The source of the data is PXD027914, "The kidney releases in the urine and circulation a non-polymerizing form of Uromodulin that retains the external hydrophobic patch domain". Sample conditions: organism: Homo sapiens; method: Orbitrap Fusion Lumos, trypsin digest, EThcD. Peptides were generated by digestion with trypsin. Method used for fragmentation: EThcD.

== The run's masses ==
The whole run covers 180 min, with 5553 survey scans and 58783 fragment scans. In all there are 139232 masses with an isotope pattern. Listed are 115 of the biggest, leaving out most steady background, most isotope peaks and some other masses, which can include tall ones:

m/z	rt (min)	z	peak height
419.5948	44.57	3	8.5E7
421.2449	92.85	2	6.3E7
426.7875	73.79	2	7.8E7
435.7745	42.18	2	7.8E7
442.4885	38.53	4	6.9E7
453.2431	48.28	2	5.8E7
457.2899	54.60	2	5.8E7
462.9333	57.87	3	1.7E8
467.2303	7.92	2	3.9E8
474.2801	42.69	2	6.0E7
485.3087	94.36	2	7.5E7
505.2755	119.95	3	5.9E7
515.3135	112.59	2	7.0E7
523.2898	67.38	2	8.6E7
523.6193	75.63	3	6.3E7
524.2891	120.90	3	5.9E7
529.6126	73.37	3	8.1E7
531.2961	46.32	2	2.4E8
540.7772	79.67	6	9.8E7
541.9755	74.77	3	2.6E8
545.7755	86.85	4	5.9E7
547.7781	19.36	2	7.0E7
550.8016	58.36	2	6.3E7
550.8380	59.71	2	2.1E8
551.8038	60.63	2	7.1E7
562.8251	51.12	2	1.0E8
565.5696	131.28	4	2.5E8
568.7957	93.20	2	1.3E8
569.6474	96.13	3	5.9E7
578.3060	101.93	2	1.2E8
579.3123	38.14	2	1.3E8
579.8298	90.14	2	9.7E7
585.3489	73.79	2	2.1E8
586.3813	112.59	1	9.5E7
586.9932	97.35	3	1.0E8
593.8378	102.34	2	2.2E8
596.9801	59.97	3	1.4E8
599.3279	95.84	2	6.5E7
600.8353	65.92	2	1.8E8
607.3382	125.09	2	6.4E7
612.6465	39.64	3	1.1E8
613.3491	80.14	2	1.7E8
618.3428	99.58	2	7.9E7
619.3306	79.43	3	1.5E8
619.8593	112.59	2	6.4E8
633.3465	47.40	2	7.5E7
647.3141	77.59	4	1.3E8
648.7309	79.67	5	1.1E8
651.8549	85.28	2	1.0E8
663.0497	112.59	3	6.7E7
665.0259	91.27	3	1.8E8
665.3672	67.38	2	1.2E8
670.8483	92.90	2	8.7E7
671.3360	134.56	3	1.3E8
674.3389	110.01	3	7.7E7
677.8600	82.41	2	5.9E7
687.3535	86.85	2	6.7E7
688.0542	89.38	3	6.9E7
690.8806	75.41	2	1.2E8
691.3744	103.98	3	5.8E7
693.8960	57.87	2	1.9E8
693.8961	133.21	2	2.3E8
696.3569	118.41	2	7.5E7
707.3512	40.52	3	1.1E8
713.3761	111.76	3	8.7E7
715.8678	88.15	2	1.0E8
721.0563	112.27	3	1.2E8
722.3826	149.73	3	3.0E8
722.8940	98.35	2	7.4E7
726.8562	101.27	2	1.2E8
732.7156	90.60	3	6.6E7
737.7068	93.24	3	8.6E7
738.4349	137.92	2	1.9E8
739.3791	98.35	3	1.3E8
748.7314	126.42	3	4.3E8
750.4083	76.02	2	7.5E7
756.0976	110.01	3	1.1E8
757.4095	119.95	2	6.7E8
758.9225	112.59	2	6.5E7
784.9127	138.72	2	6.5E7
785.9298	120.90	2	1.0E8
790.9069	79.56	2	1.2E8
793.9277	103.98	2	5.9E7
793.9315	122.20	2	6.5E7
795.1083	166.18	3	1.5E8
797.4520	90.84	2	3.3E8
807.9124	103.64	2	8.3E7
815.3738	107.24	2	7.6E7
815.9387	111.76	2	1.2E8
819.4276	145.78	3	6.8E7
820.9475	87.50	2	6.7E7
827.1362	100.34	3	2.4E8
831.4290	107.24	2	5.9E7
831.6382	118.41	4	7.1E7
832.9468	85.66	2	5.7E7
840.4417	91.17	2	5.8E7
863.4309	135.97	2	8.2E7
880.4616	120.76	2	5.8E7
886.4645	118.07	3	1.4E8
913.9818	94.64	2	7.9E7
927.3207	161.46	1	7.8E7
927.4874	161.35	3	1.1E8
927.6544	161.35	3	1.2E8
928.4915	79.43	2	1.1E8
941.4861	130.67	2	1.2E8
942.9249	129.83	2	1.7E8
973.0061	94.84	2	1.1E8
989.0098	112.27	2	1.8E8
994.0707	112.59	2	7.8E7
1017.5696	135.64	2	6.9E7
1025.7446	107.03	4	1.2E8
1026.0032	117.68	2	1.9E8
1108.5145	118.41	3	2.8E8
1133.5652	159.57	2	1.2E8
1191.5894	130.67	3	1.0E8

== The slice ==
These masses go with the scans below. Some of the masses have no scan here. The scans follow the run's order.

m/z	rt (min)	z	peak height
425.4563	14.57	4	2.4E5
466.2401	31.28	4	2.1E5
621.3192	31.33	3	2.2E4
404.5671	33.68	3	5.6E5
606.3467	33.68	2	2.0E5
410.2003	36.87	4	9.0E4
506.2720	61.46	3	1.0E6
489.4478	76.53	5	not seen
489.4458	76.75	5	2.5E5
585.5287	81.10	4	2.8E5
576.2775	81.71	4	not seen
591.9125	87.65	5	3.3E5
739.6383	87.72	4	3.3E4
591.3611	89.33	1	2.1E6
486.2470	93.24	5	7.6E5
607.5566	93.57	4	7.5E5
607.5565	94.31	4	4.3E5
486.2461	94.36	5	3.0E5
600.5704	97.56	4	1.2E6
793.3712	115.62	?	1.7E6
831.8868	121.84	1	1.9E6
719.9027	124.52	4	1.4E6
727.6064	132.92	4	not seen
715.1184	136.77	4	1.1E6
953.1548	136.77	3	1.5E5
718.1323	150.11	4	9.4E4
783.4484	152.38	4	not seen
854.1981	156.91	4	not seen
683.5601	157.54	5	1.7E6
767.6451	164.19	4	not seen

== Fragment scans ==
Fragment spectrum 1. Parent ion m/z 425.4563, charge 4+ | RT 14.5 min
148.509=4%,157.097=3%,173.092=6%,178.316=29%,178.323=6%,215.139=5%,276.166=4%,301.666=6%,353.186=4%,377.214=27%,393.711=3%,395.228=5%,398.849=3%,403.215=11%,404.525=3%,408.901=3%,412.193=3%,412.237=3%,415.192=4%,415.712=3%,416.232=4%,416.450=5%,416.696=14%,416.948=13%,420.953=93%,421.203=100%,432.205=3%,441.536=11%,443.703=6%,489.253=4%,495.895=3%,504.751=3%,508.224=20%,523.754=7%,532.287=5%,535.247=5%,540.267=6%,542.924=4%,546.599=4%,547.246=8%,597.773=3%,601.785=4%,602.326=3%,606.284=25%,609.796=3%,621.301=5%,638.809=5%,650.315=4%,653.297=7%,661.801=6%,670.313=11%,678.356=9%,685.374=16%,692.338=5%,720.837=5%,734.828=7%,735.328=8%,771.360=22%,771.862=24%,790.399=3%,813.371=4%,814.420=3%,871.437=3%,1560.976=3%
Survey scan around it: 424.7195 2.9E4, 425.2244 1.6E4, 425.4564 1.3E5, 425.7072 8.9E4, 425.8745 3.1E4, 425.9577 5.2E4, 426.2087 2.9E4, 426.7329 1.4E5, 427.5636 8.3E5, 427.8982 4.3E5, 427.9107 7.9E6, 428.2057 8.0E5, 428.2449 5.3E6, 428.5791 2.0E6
Peptide call: LTYHC(+57.02)HGEVPQTTR
Conf.: very high
Fragment assignments: [(215.14, "b2"), (276.17, "y2"), (301.67, "y5++"), (377.21, "y3"), (395.23, "c3"), (398.85, "b10+++"), (404.53, "c10+++"), (415.19, "c6++"), (420.95, "prec-H2O++++"), (421.20, "prec-NH3++++"), (441.54, "b11+++"), (443.70, "c7++"), (489.25, "z4"), (504.75, "z9++"), (508.22, "c8++"), (532.29, "c4"), (597.77, "b10++"), (602.33, "y5"), (606.28, "c10++"), (653.30, "z11++"), (661.80, "b11++"), (670.31, "c11++"), (685.37, "z6"), (720.84, "c12++"), (734.83, "z12++"), (735.33, "z12++ iso1"), (771.36, "c13++"), (771.86, "c13++ iso1"), (814.42, "z7"), (871.44, "z8")]

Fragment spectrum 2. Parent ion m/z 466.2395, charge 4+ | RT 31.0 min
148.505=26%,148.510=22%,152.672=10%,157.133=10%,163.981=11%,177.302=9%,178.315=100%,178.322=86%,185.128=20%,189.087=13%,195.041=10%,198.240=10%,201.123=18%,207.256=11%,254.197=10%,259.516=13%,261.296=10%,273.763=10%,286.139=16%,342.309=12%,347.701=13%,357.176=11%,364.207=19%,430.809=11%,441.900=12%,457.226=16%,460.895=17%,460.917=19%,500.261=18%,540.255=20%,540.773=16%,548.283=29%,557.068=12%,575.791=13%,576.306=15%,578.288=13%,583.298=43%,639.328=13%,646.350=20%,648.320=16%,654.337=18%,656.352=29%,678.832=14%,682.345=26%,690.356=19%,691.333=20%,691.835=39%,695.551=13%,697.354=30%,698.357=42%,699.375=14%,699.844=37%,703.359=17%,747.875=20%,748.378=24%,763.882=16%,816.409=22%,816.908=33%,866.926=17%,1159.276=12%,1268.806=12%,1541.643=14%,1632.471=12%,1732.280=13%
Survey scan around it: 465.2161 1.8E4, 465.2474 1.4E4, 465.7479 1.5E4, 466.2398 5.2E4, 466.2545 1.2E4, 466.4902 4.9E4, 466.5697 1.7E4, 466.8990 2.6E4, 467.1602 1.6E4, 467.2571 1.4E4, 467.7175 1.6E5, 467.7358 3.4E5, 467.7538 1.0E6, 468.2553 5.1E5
Peptide call: RYYGVQFHPEVTHTK
Conf.: very high
Fragment assignments: [(500.26, "c3"), (540.26, "b4"), (548.28, "y9++"), (578.29, "c14+++"), (583.30, "c9++"), (639.33, "b5"), (656.35, "c5"), (682.35, "z12++"), (690.36, "y12++"), (697.35, "c11++"), (698.36, "z6"), (747.88, "c12++"), (748.38, "c12++ iso1"), (763.88, "z13++"), (816.41, "c13++"), (816.91, "c13++ iso1"), (866.93, "c14++")]

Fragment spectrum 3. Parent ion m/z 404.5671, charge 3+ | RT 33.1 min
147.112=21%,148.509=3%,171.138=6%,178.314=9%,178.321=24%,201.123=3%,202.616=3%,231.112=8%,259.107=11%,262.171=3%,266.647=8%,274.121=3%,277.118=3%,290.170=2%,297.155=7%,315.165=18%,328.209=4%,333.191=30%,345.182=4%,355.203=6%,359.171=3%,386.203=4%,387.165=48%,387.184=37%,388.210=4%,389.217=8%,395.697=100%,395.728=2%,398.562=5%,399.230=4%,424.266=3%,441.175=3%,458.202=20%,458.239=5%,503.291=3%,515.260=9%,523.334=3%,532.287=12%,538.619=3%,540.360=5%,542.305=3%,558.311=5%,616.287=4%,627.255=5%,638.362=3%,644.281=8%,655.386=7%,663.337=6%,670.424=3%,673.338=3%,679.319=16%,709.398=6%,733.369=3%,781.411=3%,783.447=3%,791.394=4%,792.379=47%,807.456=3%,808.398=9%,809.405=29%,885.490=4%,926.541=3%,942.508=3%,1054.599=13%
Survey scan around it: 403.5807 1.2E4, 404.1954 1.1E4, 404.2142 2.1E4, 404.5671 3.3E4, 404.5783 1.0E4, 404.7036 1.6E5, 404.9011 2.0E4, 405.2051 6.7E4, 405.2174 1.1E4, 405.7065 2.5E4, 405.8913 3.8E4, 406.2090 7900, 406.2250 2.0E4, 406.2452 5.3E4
Peptide call: RPGLVDAVTQR
Conf.: high
Fragment assignments: [(202.62, "y3++"), (262.17, "b5++"), (328.21, "c3"), (345.18, "y6++"), (355.20, "b7++"), (386.20, "y7-NH3++"), (388.21, "z3"), (395.73, "b8-H2O++"), (398.56, "prec-H2O+++"), (424.27, "b4"), (503.29, "y4"), (523.33, "b5"), (540.36, "c5"), (558.31, "z5"), (638.36, "b6"), (655.39, "c6"), (673.34, "z6"), (709.40, "b7"), (885.49, "z8"), (926.54, "c9"), (942.51, "z9"), (1054.60, "c10")]

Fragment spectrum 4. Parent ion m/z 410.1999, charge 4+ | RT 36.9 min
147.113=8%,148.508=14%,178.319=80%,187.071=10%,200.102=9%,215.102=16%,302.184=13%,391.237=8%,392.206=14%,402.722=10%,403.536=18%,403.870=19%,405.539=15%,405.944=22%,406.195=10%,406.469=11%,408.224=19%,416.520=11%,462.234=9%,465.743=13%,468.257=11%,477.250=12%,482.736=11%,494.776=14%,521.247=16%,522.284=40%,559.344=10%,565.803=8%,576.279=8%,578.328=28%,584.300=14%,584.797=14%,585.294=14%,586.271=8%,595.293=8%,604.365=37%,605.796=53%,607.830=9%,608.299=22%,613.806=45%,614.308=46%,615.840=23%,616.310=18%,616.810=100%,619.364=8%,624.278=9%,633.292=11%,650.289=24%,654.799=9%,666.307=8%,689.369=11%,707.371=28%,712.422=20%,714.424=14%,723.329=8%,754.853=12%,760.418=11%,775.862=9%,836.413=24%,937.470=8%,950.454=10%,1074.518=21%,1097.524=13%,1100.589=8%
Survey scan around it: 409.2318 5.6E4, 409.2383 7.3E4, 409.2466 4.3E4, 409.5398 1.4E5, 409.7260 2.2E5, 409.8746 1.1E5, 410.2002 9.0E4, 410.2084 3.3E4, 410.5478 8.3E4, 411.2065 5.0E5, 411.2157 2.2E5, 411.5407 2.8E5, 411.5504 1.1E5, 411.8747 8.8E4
Peptide call: AELHEHVMQGDLMK
Conf.: high
Fragment assignments: [(147.11, "y1"), (391.24, "y3"), (405.94, "prec-NH3++++"), (406.20, "prec-NH3++++ iso1"), (416.52, "b11+++"), (468.26, "c4"), (482.74, "c8++"), (521.25, "y9-NH3++"), (586.27, "z10++"), (624.28, "b11++"), (654.80, "z11++"), (754.85, "c13++"), (775.86, "z13++")]
Probable second peptide in the scan: FKDLGEENFK, 3+, precursor 409.54. Ions: y3 408.22, y5 666.31, y6 723.33, y7 836.41

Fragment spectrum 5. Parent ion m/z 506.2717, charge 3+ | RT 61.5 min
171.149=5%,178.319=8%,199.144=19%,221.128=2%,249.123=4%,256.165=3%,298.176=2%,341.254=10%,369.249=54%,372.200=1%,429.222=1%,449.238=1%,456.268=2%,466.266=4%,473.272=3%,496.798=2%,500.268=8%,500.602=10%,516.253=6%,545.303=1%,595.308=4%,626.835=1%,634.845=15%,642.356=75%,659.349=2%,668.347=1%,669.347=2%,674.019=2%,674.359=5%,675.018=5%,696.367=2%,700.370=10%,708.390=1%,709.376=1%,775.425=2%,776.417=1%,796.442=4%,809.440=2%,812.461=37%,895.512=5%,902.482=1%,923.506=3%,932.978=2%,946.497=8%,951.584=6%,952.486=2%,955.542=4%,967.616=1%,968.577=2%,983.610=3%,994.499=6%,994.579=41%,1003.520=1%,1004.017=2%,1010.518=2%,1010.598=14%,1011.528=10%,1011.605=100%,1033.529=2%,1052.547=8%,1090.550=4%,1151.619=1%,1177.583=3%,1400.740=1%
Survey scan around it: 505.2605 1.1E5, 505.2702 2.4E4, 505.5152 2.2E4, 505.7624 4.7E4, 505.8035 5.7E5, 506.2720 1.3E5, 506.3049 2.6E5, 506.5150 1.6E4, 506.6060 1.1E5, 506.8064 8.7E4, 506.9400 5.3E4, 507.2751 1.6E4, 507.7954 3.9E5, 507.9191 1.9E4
Peptide call: TFTVELTHSGSLPK
Conf.: very high
Fragment assignments: [(221.13, "a2"), (249.12, "b2"), (449.24, "b4"), (466.27, "c4"), (500.27, "prec-H2O+++"), (500.60, "prec-H2O+++ iso1"), (595.31, "c5"), (626.84, "z12++"), (634.85, "y12++"), (700.37, "z13++"), (708.39, "c6"), (709.38, "z7"), (809.44, "c7"), (923.51, "z9"), (946.50, "c8"), (1033.53, "c9"), (1052.55, "z10"), (1090.55, "c10"), (1151.62, "z11"), (1177.58, "c11"), (1400.74, "z13+H")]
Probable second peptide in the scan: VVGLPGDVVR, 2+, precursor 505.80. Ions: b2 199.14, b3 256.17, b4 369.25, y5 545.30, y6 642.36, y8 812.46

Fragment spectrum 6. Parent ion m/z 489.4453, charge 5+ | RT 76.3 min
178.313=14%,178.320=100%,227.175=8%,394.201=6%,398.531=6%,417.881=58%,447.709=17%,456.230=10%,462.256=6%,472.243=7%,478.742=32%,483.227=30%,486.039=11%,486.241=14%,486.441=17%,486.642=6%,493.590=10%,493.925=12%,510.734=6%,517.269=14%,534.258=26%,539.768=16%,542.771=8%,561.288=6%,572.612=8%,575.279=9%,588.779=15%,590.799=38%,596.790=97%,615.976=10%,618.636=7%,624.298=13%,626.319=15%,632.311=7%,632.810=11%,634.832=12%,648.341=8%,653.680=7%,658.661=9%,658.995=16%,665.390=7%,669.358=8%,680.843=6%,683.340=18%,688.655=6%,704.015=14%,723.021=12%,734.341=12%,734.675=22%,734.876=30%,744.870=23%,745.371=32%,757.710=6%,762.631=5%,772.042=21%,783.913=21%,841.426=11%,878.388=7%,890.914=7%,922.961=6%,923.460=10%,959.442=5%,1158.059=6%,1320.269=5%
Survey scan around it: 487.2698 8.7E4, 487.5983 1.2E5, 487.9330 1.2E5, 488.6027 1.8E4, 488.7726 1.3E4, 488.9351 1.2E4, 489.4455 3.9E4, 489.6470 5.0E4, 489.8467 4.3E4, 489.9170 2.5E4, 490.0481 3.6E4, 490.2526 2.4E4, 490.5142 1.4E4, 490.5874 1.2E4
Peptide call: LLHFHM(+15.99)GSQIANLADYQHGFK
Conf.: very high
Fragment assignments: [(227.18, "b2"), (394.20, "b10+++"), (417.88, "b11+++"), (447.71, "y7++"), (472.24, "z4"), (478.74, "c8++"), (483.23, "y8++"), (486.04, "prec-NH3^5"), (486.24, "prec-NH3^5 iso1"), (486.44, "prec-NH3^5 iso2"), (486.64, "prec-NH3^5 iso3"), (493.59, "b13+++"), (493.93, "b13+++ iso1"), (517.27, "b14+++"), (534.26, "b9++"), (539.77, "y9++"), (542.77, "c9++"), (561.29, "c15+++"), (588.78, "z10++"), (590.80, "b10++"), (596.79, "y10++"), (624.30, "z11++"), (626.32, "b11++"), (632.31, "y11++"), (634.83, "c11++"), (665.39, "c5"), (680.84, "z12++"), (683.34, "b12++"), (688.66, "z18+++"), (704.02, "c18+++"), (723.02, "c19+++"), (734.34, "z19+++"), (734.68, "z19+++ iso1"), (744.87, "z13++"), (745.37, "z13++ iso1"), (772.04, "c20+++"), (783.91, "c14++"), (841.43, "c15++"), (878.39, "z7"), (922.96, "c16++"), (923.46, "c16++ iso1")]

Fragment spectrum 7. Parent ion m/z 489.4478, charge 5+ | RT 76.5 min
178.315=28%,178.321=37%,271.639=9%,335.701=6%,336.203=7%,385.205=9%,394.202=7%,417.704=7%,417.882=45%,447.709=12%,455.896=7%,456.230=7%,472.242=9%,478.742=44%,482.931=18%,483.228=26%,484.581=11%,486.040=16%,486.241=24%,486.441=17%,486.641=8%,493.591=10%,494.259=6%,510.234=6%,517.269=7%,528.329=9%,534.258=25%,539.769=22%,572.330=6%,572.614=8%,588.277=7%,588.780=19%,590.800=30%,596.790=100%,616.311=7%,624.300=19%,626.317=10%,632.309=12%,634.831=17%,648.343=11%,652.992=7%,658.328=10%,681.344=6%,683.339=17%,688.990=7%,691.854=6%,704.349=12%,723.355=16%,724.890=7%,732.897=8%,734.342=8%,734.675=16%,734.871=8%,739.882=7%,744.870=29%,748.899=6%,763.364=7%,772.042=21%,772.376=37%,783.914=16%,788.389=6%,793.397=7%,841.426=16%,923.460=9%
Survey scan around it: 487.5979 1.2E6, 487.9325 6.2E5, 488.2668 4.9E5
Same precursor as scan 6 and at about the same time. Recurring here: scan 6's y9++, y10++, y11++, z4, z10++, z11++, z13++ and z19+++.
Peptide call: LLHFHM(+15.99)GSQIANLADYQHGFK
Conf.: very high
Fragment assignments: [(394.20, "b10+++"), (417.70, "b7-H2O++"), (417.88, "b11+++"), (447.71, "y7++"), (455.90, "b12+++"), (456.23, "b12+++ iso1"), (472.24, "z4"), (478.74, "c8++"), (483.23, "y8++"), (486.04, "prec-NH3^5"), (486.24, "prec-NH3^5 iso1"), (486.44, "prec-NH3^5 iso2"), (486.64, "prec-NH3^5 iso3"), (493.59, "b13+++"), (517.27, "b14+++"), (528.33, "c4"), (534.26, "b9++"), (539.77, "y9++"), (588.28, "y10-NH3++"), (588.78, "z10++"), (590.80, "b10++"), (596.79, "y10++"), (624.30, "z11++"), (626.32, "b11++"), (632.31, "y11++"), (634.83, "c11++"), (658.33, "c17+++"), (683.34, "b12++"), (691.85, "c12++"), (734.34, "z19+++"), (734.68, "z19+++ iso1"), (739.88, "b13++"), (744.87, "z13++"), (763.36, "z6"), (772.04, "c20+++"), (772.38, "c20+++ iso1"), (783.91, "c14++"), (788.39, "z14++"), (841.43, "c15++")]

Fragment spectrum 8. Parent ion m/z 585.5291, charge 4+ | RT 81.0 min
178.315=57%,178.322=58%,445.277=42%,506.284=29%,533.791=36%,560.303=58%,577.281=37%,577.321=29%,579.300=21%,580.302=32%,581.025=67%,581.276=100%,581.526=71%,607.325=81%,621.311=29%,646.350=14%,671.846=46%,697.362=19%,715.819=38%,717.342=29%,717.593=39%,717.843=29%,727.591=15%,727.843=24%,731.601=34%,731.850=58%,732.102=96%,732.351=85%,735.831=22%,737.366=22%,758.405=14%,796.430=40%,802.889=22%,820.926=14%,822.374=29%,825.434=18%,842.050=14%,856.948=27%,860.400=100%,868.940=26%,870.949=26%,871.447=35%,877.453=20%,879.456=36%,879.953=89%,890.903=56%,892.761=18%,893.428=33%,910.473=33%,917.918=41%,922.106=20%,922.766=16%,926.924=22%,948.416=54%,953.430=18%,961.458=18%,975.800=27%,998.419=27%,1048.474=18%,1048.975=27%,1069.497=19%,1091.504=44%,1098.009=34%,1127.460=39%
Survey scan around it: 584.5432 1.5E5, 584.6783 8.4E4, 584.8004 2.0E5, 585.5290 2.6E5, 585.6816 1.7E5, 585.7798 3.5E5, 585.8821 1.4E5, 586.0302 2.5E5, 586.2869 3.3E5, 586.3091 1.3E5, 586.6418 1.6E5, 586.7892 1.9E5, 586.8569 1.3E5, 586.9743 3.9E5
Peptide call: QVVTDHVNRFEMMDDAYLR
Conf.: very high
Fragment assignments: [(445.28, "c4"), (506.28, "z4"), (533.79, "c9++"), (560.30, "c5"), (581.03, "prec-H2O++++"), (581.28, "prec-NH3++++"), (581.53, "prec-NH3++++ iso1"), (607.33, "c10++"), (621.31, "z5"), (671.85, "c11++"), (697.36, "c6"), (715.82, "z11++"), (737.37, "c12++"), (796.43, "c7"), (802.89, "c13++"), (822.37, "z13++"), (860.40, "c14++"), (890.90, "z14++"), (910.47, "c8"), (917.92, "c15++"), (948.42, "z15++"), (953.43, "c16++"), (998.42, "z8"), (1048.47, "z17++"), (1048.98, "z17++ iso1"), (1091.50, "c18++"), (1098.01, "z18++"), (1127.46, "z9")]

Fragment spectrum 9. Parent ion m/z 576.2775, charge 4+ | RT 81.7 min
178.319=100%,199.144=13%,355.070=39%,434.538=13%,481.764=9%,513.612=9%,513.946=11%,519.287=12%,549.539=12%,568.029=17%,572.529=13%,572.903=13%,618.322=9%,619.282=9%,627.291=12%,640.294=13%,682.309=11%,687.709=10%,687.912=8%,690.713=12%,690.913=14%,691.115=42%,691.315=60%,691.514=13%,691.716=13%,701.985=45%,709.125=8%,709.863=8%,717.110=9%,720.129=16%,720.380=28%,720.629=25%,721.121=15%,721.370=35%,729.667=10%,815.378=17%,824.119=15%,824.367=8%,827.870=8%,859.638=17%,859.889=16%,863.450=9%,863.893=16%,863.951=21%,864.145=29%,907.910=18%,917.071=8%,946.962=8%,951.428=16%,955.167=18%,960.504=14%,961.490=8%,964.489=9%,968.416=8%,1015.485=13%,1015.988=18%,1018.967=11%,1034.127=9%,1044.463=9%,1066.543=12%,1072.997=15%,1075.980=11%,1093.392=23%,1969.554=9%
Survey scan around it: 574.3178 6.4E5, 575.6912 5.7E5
Peptide call: VVWSEGMFIGTQHFQQHDR
Conf.: high
Other contenders: VVWSEGMFLGTQHFQQHDR, very low
The sequence fits with Ile and with Leu.
Fragment assignments under the best match: [(199.14, "b2"), (618.32, "c5"), (619.28, "z10++"), (627.29, "y10++"), (701.99, "y17+++"), (729.67, "z18+++"), (815.38, "z6+H"), (907.91, "z15++"), (946.96, "c16++"), (951.43, "z7"), (1015.49, "c17++"), (1015.99, "c17++ iso1"), (1044.46, "z17++"), (1066.54, "c9"), (1073.00, "c18++")]

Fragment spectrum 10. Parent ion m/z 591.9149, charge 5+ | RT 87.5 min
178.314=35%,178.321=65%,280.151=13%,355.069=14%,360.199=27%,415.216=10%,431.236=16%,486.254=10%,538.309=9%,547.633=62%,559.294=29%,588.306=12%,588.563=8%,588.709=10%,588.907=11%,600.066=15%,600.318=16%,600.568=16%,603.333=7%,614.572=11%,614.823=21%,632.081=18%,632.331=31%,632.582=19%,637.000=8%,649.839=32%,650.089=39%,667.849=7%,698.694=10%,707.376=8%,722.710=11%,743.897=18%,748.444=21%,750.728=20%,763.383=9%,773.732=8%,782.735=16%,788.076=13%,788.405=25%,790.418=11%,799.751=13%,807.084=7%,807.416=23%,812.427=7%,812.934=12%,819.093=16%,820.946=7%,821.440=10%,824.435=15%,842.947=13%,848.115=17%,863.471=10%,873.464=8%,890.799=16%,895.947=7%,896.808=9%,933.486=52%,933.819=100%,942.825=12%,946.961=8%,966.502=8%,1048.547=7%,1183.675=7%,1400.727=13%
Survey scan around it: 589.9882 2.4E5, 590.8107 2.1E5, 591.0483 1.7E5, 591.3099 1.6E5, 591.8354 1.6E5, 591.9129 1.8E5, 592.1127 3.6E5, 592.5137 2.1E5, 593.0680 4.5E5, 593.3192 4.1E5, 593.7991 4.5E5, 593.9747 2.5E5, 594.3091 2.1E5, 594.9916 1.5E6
Peptide call: NHAVVLPDANREHTLNALVGAGFGAAGQR
Conf.: very high
Fragment assignments: [(280.15, "y6++"), (360.20, "y3"), (415.22, "z4"), (431.24, "y4"), (486.25, "z5"), (538.31, "c5"), (559.29, "y6"), (588.31, "prec-H2O^5"), (600.32, "c16+++"), (637.00, "z19+++"), (649.84, "b12-H2O++"), (698.69, "z21+++"), (743.90, "z16++"), (748.44, "c7"), (750.73, "b22+++"), (763.38, "y8"), (799.75, "b23+++"), (807.08, "z24+++"), (812.43, "z17++"), (812.93, "z17++ iso1"), (824.44, "c24+++"), (842.95, "c15++"), (848.12, "c25+++"), (863.47, "c8"), (890.80, "c27+++"), (896.81, "z27+++"), (933.49, "c28+++"), (933.82, "c28+++ iso1"), (1048.55, "c10")]

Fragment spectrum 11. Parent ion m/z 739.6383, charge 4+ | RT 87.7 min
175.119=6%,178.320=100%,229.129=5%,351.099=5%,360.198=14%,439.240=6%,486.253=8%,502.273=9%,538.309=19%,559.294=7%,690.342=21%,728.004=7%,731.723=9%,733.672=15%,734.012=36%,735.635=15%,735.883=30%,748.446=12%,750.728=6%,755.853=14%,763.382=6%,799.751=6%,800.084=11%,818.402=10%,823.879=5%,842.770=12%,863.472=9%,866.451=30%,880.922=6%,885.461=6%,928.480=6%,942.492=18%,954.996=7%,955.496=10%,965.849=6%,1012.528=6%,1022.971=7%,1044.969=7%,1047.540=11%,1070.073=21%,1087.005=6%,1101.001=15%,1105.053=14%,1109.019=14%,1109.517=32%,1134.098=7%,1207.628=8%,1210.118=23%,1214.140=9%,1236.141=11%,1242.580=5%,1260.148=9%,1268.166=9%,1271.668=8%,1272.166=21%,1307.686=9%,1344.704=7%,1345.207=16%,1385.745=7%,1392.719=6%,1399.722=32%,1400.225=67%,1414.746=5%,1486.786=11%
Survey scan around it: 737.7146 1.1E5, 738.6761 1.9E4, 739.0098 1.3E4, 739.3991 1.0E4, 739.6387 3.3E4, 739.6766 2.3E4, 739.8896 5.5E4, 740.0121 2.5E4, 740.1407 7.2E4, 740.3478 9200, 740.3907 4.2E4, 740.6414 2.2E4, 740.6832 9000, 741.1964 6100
Same neutral mass as scan 10, in a different charge state and at about the same time. Recurring here: that scan's b23+++, c5, c7, c8, y3, y6, y8 and z5.
Peptide call: NHAVVLPDANREHTLNALVGAGFGAAGQR
Conf.: very high
Fragment assignments: [(175.12, "y1"), (360.20, "y3"), (439.24, "c4"), (486.25, "z5"), (502.27, "y5"), (538.31, "c5"), (559.29, "y6"), (690.34, "z7"), (731.72, "b21+++"), (735.88, "c13++"), (748.45, "c7"), (750.73, "b22+++"), (763.38, "y8"), (799.75, "b23+++"), (800.08, "b23+++ iso1"), (818.40, "z9"), (863.47, "c8"), (942.49, "z28+++"), (955.00, "z19++"), (955.50, "z19++ iso1"), (1047.54, "z21++"), (1070.07, "c20++"), (1105.05, "z22++"), (1134.10, "c22++"), (1207.63, "c23++"), (1210.12, "z24++"), (1236.14, "c24++"), (1271.67, "c25++"), (1272.17, "c25++ iso1"), (1344.70, "z27++"), (1345.21, "z27++ iso1"), (1385.75, "z15"), (1399.72, "c28++"), (1400.23, "c28++ iso1"), (1486.79, "z16")]

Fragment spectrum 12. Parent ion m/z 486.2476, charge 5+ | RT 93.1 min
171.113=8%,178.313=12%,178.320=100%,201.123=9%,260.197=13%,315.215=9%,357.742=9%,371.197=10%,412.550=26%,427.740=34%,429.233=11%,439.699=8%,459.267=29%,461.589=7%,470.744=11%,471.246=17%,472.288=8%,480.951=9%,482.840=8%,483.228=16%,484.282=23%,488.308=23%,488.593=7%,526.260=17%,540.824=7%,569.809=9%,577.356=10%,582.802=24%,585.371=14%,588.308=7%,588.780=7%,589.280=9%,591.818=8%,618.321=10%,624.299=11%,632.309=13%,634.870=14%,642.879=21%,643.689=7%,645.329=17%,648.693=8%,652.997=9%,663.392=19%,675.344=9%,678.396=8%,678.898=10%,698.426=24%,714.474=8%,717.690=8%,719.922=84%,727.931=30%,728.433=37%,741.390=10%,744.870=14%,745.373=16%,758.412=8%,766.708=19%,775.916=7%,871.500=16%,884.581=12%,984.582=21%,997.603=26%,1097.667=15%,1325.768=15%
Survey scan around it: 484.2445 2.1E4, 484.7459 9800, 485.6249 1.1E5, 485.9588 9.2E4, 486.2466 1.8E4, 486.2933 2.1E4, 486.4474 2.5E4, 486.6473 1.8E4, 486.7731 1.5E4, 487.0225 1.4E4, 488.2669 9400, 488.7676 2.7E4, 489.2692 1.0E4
Compared with scan 6, this peptide measures about 15.99 Da lighter. The peaks in common include scan 6's y8++, y11++, z10++, z11++ and z13++. Shifted by that mass, divided by the ion's charge: that scan's b9++ to 526.26, b10++ to 582.80, b11++ to 618.32, b11+++ to 412.55, b12++ to 675.34.
Peptide call: LLHFHMGSQIANLADYQHGFK
Conf.: very high
Fragment assignments: [(412.55, "b11+++"), (439.70, "z7++"), (470.74, "c8++"), (482.84, "prec-NH3^5"), (483.23, "y8++"), (526.26, "b9++"), (582.80, "b10++"), (588.78, "z10++"), (589.28, "z10++ iso1"), (618.32, "b11++"), (624.30, "z11++"), (632.31, "y11++"), (653.00, "c17+++"), (675.34, "b12++"), (717.69, "c19+++"), (744.87, "z13++"), (745.37, "z13++ iso1"), (766.71, "c20+++"), (775.92, "c14++")]

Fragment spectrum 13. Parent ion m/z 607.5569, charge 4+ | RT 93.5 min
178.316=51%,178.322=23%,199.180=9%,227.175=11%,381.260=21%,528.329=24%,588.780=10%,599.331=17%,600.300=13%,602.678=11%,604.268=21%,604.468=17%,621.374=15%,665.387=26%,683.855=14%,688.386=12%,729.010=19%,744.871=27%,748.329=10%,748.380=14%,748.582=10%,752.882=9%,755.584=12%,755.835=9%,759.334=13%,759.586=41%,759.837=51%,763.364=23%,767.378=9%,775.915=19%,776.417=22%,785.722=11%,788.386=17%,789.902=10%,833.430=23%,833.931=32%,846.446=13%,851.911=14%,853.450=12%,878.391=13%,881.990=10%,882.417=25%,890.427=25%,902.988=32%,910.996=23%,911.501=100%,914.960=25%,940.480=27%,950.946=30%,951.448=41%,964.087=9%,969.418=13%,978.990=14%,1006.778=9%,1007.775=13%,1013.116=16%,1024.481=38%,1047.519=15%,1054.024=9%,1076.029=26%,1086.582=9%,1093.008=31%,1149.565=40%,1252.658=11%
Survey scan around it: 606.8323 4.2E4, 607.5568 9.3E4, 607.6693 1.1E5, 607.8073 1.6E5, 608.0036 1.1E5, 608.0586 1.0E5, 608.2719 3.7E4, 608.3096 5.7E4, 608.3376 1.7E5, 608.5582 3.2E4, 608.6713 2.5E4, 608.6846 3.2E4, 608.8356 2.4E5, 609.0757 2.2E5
Same neutral mass as scan 12, at another charge and at about the same time. Recurring here: that scan's c14++, z10++ and z13++.
Peptide call: LLHFHMGSQIANLADYQHGFK
Conf.: very high
Fragment assignments: [(199.18, "a2"), (227.18, "b2"), (381.26, "c3"), (528.33, "c4"), (588.78, "z10++"), (600.30, "z5"), (665.39, "c5"), (683.86, "c12++"), (729.01, "z19+++"), (744.87, "z13++"), (752.88, "y13++"), (763.36, "z6"), (775.92, "c14++"), (776.42, "c14++ iso1"), (788.39, "z14++"), (833.43, "c15++"), (833.93, "c15++ iso1"), (853.45, "c7"), (878.39, "z7"), (882.42, "z16++"), (890.43, "y16++"), (914.96, "c16++"), (940.48, "c8"), (950.95, "z17++"), (951.45, "z17++ iso1"), (978.99, "c17++"), (1024.48, "z18++"), (1047.52, "c18++"), (1076.03, "c19++"), (1093.01, "z19++"), (1149.57, "c20++"), (1252.66, "c11")]

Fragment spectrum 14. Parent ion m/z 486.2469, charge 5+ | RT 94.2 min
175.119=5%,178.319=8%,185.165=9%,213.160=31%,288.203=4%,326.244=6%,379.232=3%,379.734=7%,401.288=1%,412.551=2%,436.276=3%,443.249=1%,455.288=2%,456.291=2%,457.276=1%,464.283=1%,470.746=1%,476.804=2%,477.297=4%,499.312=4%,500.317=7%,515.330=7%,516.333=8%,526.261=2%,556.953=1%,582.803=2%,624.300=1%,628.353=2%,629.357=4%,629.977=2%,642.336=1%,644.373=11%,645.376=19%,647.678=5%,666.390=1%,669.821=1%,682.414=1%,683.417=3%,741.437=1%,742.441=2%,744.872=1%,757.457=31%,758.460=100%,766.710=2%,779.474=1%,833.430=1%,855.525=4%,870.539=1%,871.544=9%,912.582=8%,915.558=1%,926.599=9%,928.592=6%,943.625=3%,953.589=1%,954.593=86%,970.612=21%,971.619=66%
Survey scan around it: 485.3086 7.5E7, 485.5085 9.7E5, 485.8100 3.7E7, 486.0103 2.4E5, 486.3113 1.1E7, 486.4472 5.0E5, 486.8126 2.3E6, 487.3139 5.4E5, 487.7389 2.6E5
Same precursor as scan 12. The peaks in common include that scan's b9++, b10++, b11+++, c8++, c20+++, z11++ and z13++.
Peptide call: LLHFHMGSQIANLADYQHGFK
Conf.: high
Fragment assignments: [(412.55, "b11+++"), (470.75, "c8++"), (526.26, "b9++"), (582.80, "b10++"), (624.30, "z11++"), (744.87, "z13++"), (766.71, "c20+++"), (833.43, "c15++")]
Probable second peptide in the scan: VLLENLLR, 2+, precursor 485.31. Ions: y1 175.12, b2 213.16, y2 288.20, b3 326.24, y3 401.29, b4 455.29, y4 515.33, y5 644.37, b6 682.41, y6 757.46, y7 870.54

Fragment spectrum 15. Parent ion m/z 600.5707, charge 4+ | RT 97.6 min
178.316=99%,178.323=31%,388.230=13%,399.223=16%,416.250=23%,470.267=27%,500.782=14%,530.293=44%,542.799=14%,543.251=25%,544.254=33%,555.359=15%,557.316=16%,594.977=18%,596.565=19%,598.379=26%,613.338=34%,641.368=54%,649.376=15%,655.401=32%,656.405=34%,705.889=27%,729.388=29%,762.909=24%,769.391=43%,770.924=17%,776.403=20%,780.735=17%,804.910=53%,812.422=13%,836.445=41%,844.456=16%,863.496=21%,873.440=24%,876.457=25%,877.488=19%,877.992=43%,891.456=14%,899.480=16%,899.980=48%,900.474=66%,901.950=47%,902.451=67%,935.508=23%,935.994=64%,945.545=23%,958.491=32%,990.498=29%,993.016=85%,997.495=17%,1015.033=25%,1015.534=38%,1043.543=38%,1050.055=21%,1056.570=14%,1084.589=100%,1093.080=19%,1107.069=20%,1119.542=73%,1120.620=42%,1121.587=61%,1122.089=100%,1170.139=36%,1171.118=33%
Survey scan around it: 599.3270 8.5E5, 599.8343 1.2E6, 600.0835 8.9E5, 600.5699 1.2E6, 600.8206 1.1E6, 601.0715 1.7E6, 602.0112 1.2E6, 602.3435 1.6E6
Peptide call: LGDINAQFNEALPHAHGLIGVGR
Conf.: very high
Fragment assignments: [(388.23, "y4"), (399.22, "b4"), (416.25, "c4"), (500.78, "z10++"), (530.29, "c5"), (557.32, "y11++"), (598.38, "z6"), (641.37, "z13++"), (649.38, "y13++"), (655.40, "z7"), (656.41, "z7+H"), (705.89, "z14++"), (729.39, "c7"), (762.91, "z15++"), (769.39, "c14++"), (770.92, "y15++"), (804.91, "c15++"), (836.45, "z16++"), (844.46, "y16++"), (863.50, "z9"), (873.44, "c16++"), (876.46, "c8"), (899.48, "y17-H2O++"), (900.47, "z17++"), (901.95, "c17++"), (902.45, "c17++ iso1"), (935.99, "z18++"), (958.49, "c18++"), (990.50, "c9"), (993.02, "z19++"), (1015.03, "c19++"), (1015.53, "c19++ iso1"), (1043.54, "c20++"), (1093.08, "c21++"), (1107.07, "z21++"), (1119.54, "c10"), (1121.59, "c22++"), (1122.09, "c22++ iso1")]

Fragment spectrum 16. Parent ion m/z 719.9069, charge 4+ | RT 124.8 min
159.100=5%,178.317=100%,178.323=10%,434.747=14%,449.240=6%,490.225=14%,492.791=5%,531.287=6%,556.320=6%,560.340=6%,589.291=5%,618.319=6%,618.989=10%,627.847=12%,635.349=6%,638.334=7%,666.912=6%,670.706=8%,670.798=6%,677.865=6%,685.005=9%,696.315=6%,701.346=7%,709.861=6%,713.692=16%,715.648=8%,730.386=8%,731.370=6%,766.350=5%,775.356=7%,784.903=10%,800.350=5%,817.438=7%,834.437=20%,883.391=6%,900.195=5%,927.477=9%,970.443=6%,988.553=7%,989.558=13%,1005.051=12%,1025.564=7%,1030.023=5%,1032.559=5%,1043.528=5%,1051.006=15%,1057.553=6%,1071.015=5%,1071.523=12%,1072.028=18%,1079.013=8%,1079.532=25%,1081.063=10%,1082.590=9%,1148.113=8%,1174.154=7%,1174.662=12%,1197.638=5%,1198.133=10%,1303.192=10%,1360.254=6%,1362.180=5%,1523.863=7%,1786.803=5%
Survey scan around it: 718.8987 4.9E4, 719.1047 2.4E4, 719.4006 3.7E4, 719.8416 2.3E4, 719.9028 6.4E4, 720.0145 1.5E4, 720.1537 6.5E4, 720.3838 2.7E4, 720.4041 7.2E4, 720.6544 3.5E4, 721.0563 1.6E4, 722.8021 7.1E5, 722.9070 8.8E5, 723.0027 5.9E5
Peptide call: RVEELIGAPIDIISTGPDRNETIVLR
Conf.: high
Fragment assignments: [(159.10, "z1"), (434.75, "b8++"), (492.79, "z8++"), (531.29, "c4"), (635.35, "y11++"), (677.87, "z12++"), (715.65, "prec-NH3++++"), (1005.05, "y18++"), (1025.56, "c19++"), (1032.56, "z19++"), (1082.59, "c20++"), (1174.15, "z22++"), (1174.66, "z22++ iso1"), (1197.64, "c22++"), (1198.13, "c22++ iso1"), (1303.19, "z24++"), (1360.25, "c25++"), (1523.86, "c14")]

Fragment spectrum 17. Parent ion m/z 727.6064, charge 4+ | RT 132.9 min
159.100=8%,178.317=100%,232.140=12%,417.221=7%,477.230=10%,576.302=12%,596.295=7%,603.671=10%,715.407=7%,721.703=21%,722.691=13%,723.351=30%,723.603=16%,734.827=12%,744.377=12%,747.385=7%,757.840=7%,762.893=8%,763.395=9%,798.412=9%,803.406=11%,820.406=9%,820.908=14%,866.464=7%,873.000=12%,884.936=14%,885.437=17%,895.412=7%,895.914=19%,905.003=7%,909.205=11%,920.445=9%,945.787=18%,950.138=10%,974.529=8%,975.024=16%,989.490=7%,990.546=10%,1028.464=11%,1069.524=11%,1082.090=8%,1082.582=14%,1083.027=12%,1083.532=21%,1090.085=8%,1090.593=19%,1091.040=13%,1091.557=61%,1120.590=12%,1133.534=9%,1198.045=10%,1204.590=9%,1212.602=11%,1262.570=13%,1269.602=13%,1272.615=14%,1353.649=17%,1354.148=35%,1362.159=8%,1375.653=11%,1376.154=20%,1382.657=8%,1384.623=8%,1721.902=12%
Peptide call: QGYHLQMPPAEDEYIEHLPEELLR
Conf.: very high
Fragment assignments: [(159.10, "z1"), (723.35, "prec-NH3++++"), (723.60, "prec-NH3++++ iso1"), (744.38, "c6"), (762.89, "z12++"), (763.40, "z12++ iso1"), (820.41, "z13++"), (820.91, "z13++ iso1"), (884.94, "z14++"), (885.44, "z14++ iso1"), (895.41, "c15++"), (920.45, "z15++"), (990.55, "z8"), (1028.46, "c17++"), (1069.52, "c9"), (1083.03, "z18++"), (1083.53, "z18++ iso1"), (1091.04, "y18++"), (1120.59, "z9+H"), (1133.53, "c19++"), (1198.05, "c20++"), (1262.57, "c21++"), (1269.60, "c11"), (1353.65, "z22++"), (1354.15, "z22++ iso1"), (1375.65, "c23++"), (1376.15, "c23++ iso1"), (1384.62, "c12")]

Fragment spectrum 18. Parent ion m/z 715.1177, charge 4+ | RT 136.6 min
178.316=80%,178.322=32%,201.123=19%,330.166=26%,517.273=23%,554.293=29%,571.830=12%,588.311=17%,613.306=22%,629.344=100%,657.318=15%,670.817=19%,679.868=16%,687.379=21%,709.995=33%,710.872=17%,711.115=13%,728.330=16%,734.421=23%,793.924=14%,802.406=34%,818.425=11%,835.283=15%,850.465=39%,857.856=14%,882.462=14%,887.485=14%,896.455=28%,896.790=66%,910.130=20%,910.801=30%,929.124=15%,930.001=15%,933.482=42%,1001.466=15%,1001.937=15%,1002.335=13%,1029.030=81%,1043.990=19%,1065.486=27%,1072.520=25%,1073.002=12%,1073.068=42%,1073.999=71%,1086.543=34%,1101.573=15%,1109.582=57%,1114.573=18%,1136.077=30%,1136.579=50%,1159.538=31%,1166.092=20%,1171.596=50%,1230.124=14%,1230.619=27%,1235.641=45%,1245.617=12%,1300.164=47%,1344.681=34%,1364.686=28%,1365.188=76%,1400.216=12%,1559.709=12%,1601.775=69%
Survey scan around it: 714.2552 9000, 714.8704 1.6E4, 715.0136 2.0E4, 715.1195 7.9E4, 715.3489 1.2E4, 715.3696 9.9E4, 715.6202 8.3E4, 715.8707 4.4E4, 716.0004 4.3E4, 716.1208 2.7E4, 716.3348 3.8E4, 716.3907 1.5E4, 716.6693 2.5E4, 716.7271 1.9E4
Peptide call: GPDIQEWASTGLLDTDVLKDVAKEEK
Conf.: very high
Fragment assignments: [(330.17, "int LDT"), (517.27, "z4"), (571.83, "z10++"), (588.31, "z5"), (629.34, "z11++"), (657.32, "c6"), (679.87, "z12++"), (687.38, "z6"), (793.92, "z14++"), (802.41, "z7"), (818.43, "y7"), (850.47, "z15++"), (896.46, "z24+++"), (896.79, "z24+++ iso1"), (910.13, "c25+++"), (1001.47, "c9"), (1029.03, "c19++"), (1086.54, "c20++"), (1101.57, "z20++"), (1109.58, "y20++"), (1136.08, "c21++"), (1136.58, "c21++ iso1"), (1159.54, "c11"), (1166.09, "z21++"), (1171.60, "c22++"), (1230.12, "z22++"), (1230.62, "z22++ iso1"), (1235.64, "c23++"), (1300.16, "c24++"), (1364.69, "c25++"), (1365.19, "c25++ iso1"), (1601.78, "c15")]

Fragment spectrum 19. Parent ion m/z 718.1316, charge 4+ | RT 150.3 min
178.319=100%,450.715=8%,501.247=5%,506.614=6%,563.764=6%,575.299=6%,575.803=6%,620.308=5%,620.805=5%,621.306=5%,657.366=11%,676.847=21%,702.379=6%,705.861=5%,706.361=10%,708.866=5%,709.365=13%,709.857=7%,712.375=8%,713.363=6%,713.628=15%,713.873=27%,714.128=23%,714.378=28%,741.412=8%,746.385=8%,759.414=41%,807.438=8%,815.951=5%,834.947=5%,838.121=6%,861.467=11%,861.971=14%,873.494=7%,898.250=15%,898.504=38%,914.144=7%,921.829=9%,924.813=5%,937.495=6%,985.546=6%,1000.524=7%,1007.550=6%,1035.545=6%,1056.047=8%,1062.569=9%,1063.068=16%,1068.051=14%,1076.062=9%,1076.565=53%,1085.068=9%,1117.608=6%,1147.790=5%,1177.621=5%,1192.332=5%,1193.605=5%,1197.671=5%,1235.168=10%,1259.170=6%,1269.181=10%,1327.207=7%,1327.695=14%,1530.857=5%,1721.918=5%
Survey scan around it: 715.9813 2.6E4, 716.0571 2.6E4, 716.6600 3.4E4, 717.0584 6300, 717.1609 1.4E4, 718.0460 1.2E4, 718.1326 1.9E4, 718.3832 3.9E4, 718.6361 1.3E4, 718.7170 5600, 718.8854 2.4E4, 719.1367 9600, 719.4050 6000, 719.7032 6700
Peptide call: C(+57.02)GVAILDNGPELLPAALNYLGLPHHSK
Conf.: low
Other contenders: C(+57.02)GVAILDNGPEILPAALNYLGLPHHSK, low
The sequence fits with Ile and with Leu.
Fragment assignments under the best match: [(501.25, "b5"), (506.61, "y14+++"), (575.30, "z10++"), (575.80, "z10++ iso1"), (657.37, "y18+++"), (702.38, "z6"), (713.63, "prec-H2O++++"), (713.87, "prec-NH3++++"), (714.13, "prec-NH3++++ iso1"), (714.38, "y20+++"), (746.39, "c7"), (807.44, "y15-NH3++"), (815.95, "y15++"), (873.49, "z8+H"), (914.14, "c26+++"), (985.55, "y18++"), (1035.55, "z9"), (1062.57, "y20-NH3++"), (1063.07, "z20++"), (1269.18, "z24++"), (1327.21, "c25++"), (1721.92, "c17")]

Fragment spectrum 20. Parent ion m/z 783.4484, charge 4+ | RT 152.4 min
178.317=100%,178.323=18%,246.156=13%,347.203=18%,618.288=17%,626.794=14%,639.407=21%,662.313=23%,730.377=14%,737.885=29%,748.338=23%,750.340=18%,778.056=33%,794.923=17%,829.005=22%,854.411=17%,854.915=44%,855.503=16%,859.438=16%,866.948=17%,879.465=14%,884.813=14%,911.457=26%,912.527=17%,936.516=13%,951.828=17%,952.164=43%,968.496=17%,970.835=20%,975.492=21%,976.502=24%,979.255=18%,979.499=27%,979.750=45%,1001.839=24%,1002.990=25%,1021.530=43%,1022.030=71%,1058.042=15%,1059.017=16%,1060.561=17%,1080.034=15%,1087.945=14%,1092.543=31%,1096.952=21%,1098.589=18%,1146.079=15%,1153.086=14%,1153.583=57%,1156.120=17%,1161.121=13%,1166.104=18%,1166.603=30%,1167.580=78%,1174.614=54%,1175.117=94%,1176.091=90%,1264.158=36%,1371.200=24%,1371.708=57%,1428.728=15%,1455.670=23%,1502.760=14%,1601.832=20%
Peptide call: unknown
Seems to contain ions of: NADFAVDYGVSLADGPLQGLTAR, 3+, precursor 784.07. Ions: y2 246.16, y3 347.20, b6 618.29, y8 855.50, y9 912.53, y11 1098.59

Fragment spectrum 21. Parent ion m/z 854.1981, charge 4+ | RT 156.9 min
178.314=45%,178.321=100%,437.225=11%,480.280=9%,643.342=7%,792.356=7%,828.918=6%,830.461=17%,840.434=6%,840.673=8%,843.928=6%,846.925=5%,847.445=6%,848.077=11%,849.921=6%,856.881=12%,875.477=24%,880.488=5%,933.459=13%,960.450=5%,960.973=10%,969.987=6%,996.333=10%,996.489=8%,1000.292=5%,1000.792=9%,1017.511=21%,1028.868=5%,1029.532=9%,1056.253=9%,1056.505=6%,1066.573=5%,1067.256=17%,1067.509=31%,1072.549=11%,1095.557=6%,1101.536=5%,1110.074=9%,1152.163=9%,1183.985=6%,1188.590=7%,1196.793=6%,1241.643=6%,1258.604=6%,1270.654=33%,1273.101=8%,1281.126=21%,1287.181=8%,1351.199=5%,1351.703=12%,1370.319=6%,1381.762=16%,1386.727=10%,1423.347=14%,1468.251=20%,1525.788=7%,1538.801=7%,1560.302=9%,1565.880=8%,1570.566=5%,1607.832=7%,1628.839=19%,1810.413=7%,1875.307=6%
Peptide call: IAEHFFLQPPAILAGHEGLDGLLDEAYLAHR
Conf.: high
Fragment assignments: [(480.28, "z4"), (643.34, "z5"), (840.43, "b7-H2O"), (847.45, "z24+++"), (875.48, "c7"), (880.49, "c16++"), (933.46, "y17++"), (960.97, "z18++"), (1017.51, "z19++"), (1028.87, "z28+++"), (1072.55, "z9+H"), (1095.56, "z30+++"), (1241.64, "z11"), (1270.65, "z24++"), (1351.20, "c25++"), (1351.70, "c25++ iso1"), (1381.76, "c12"), (1386.73, "c26++"), (1468.25, "c27++"), (1560.30, "c29++"), (1565.88, "c14"), (1628.84, "c30++")]

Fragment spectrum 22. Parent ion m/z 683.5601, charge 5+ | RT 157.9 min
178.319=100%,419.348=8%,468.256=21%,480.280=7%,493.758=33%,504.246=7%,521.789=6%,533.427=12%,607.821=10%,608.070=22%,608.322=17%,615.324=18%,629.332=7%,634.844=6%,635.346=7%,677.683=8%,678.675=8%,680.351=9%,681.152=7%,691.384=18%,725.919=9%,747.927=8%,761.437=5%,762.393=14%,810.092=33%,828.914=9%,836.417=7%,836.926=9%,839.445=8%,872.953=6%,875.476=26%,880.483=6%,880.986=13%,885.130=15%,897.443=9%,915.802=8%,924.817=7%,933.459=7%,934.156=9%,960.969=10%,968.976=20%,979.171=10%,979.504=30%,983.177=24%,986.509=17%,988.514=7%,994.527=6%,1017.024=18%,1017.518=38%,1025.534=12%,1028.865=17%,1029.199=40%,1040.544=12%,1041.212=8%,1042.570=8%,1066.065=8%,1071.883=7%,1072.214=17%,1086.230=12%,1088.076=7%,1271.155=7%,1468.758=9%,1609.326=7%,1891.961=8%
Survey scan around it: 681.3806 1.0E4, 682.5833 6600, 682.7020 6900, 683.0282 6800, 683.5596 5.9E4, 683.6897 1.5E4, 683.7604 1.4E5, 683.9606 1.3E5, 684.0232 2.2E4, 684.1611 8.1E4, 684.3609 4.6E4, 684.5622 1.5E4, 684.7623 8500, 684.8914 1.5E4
Same neutral mass as scan 21, at another charge. The peaks in common include that scan's c7, c16++, y17++, z4, z18++, z19++ and z28+++.
Peptide call: IAEHFFLQPPAILAGHEGLDGLLDEAYLAHR
Conf.: very high
Fragment assignments: [(468.26, "c4"), (480.28, "z4"), (493.76, "b8++"), (615.32, "c5"), (629.33, "y11++"), (634.84, "c11++"), (635.35, "c11++ iso1"), (678.68, "z19+++"), (691.38, "c12++"), (747.93, "c13++"), (762.39, "c6"), (810.09, "y23+++"), (836.42, "y15++"), (836.93, "y15++ iso1"), (875.48, "c7"), (880.48, "c16++"), (885.13, "z25+++"), (924.82, "c26+++"), (933.46, "y17++"), (934.16, "z26+++"), (960.97, "z18++"), (968.98, "y18++"), (979.17, "c27+++"), (979.50, "c27+++ iso1"), (983.18, "z27+++"), (986.51, "b8"), (988.51, "y27+++"), (1017.52, "z19++"), (1028.87, "z28+++"), (1029.20, "z28+++ iso1"), (1040.54, "c29+++"), (1071.88, "z29+++"), (1072.21, "z29+++ iso1"), (1086.23, "c30+++")]

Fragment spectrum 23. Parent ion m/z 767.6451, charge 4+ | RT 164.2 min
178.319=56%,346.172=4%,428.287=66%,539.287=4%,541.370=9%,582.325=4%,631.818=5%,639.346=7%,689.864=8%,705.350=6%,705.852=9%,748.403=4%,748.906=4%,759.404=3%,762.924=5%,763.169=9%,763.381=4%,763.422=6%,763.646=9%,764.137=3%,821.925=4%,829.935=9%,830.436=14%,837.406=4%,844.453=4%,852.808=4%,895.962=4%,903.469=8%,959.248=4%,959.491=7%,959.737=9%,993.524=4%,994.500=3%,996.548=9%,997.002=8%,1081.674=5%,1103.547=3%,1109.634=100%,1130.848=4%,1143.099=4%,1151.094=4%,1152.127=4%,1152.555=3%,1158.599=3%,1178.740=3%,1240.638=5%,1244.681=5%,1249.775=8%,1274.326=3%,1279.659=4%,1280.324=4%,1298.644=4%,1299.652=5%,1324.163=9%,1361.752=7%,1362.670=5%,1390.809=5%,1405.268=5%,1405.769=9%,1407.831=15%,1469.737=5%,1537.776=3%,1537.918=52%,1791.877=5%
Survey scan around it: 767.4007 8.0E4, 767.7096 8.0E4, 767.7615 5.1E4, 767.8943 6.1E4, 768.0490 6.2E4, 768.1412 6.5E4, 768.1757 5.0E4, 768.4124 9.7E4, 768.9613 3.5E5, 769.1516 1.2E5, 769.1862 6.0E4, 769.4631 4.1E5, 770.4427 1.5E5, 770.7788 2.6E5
Peptide call: ALGYTTEQVLDAFYTTNVFSLKDETLK
Conf.: high
Fragment assignments: [(582.33, "z10++"), (639.35, "z11++"), (689.86, "z12++"), (748.40, "y13++"), (748.91, "y13++ iso1"), (763.38, "prec-NH3++++"), (821.93, "z14++"), (829.94, "y14++"), (830.44, "y14++ iso1"), (903.47, "y15++"), (1158.60, "z20++"), (1240.64, "c22++"), (1279.66, "c12"), (1324.16, "z23++"), (1362.67, "c24++"), (1469.74, "c26++"), (1791.88, "c16")]

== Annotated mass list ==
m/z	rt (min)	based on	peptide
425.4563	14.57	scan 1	LTYHC(+57.02)HGEVPQTTR
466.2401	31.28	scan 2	RYYGVQFHPEVTHTK
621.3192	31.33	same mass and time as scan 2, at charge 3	RYYGVQFHPEVTHTK
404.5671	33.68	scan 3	RPGLVDAVTQR
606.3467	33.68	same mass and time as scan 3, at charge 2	RPGLVDAVTQR
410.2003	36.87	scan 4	AELHEHVMQGDLMK
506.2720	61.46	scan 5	TFTVELTHSGSLPK
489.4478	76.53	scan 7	LLHFHM(+15.99)GSQIANLADYQHGFK
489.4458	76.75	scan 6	LLHFHM(+15.99)GSQIANLADYQHGFK
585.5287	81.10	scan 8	QVVTDHVNRFEMMDDAYLR
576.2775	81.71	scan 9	VVWSEGMFIGTQHFQQHDR
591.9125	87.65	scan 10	NHAVVLPDANREHTLNALVGAGFGAAGQR
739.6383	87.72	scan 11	NHAVVLPDANREHTLNALVGAGFGAAGQR
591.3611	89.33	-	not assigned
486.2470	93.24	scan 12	LLHFHMGSQIANLADYQHGFK
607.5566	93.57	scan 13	LLHFHMGSQIANLADYQHGFK
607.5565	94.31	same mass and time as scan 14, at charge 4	LLHFHMGSQIANLADYQHGFK
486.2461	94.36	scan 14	LLHFHMGSQIANLADYQHGFK
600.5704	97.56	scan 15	LGDINAQFNEALPHAHGLIGVGR
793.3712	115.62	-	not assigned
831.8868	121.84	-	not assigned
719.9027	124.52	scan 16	RVEELIGAPIDIISTGPDRNETIVLR
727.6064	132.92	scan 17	QGYHLQMPPAEDEYIEHLPEELLR
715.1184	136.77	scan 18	GPDIQEWASTGLLDTDVLKDVAKEEK
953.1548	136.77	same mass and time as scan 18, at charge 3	GPDIQEWASTGLLDTDVLKDVAKEEK
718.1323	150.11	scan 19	C(+57.02)GVAILDNGPELLPAALNYLGLPHHSK (I or L uncertain)
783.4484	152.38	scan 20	not assigned
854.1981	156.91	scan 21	IAEHFFLQPPAILAGHEGLDGLLDEAYLAHR
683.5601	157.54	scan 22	IAEHFFLQPPAILAGHEGLDGLLDEAYLAHR
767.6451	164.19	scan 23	ALGYTTEQVLDAFYTTNVFSLKDETLK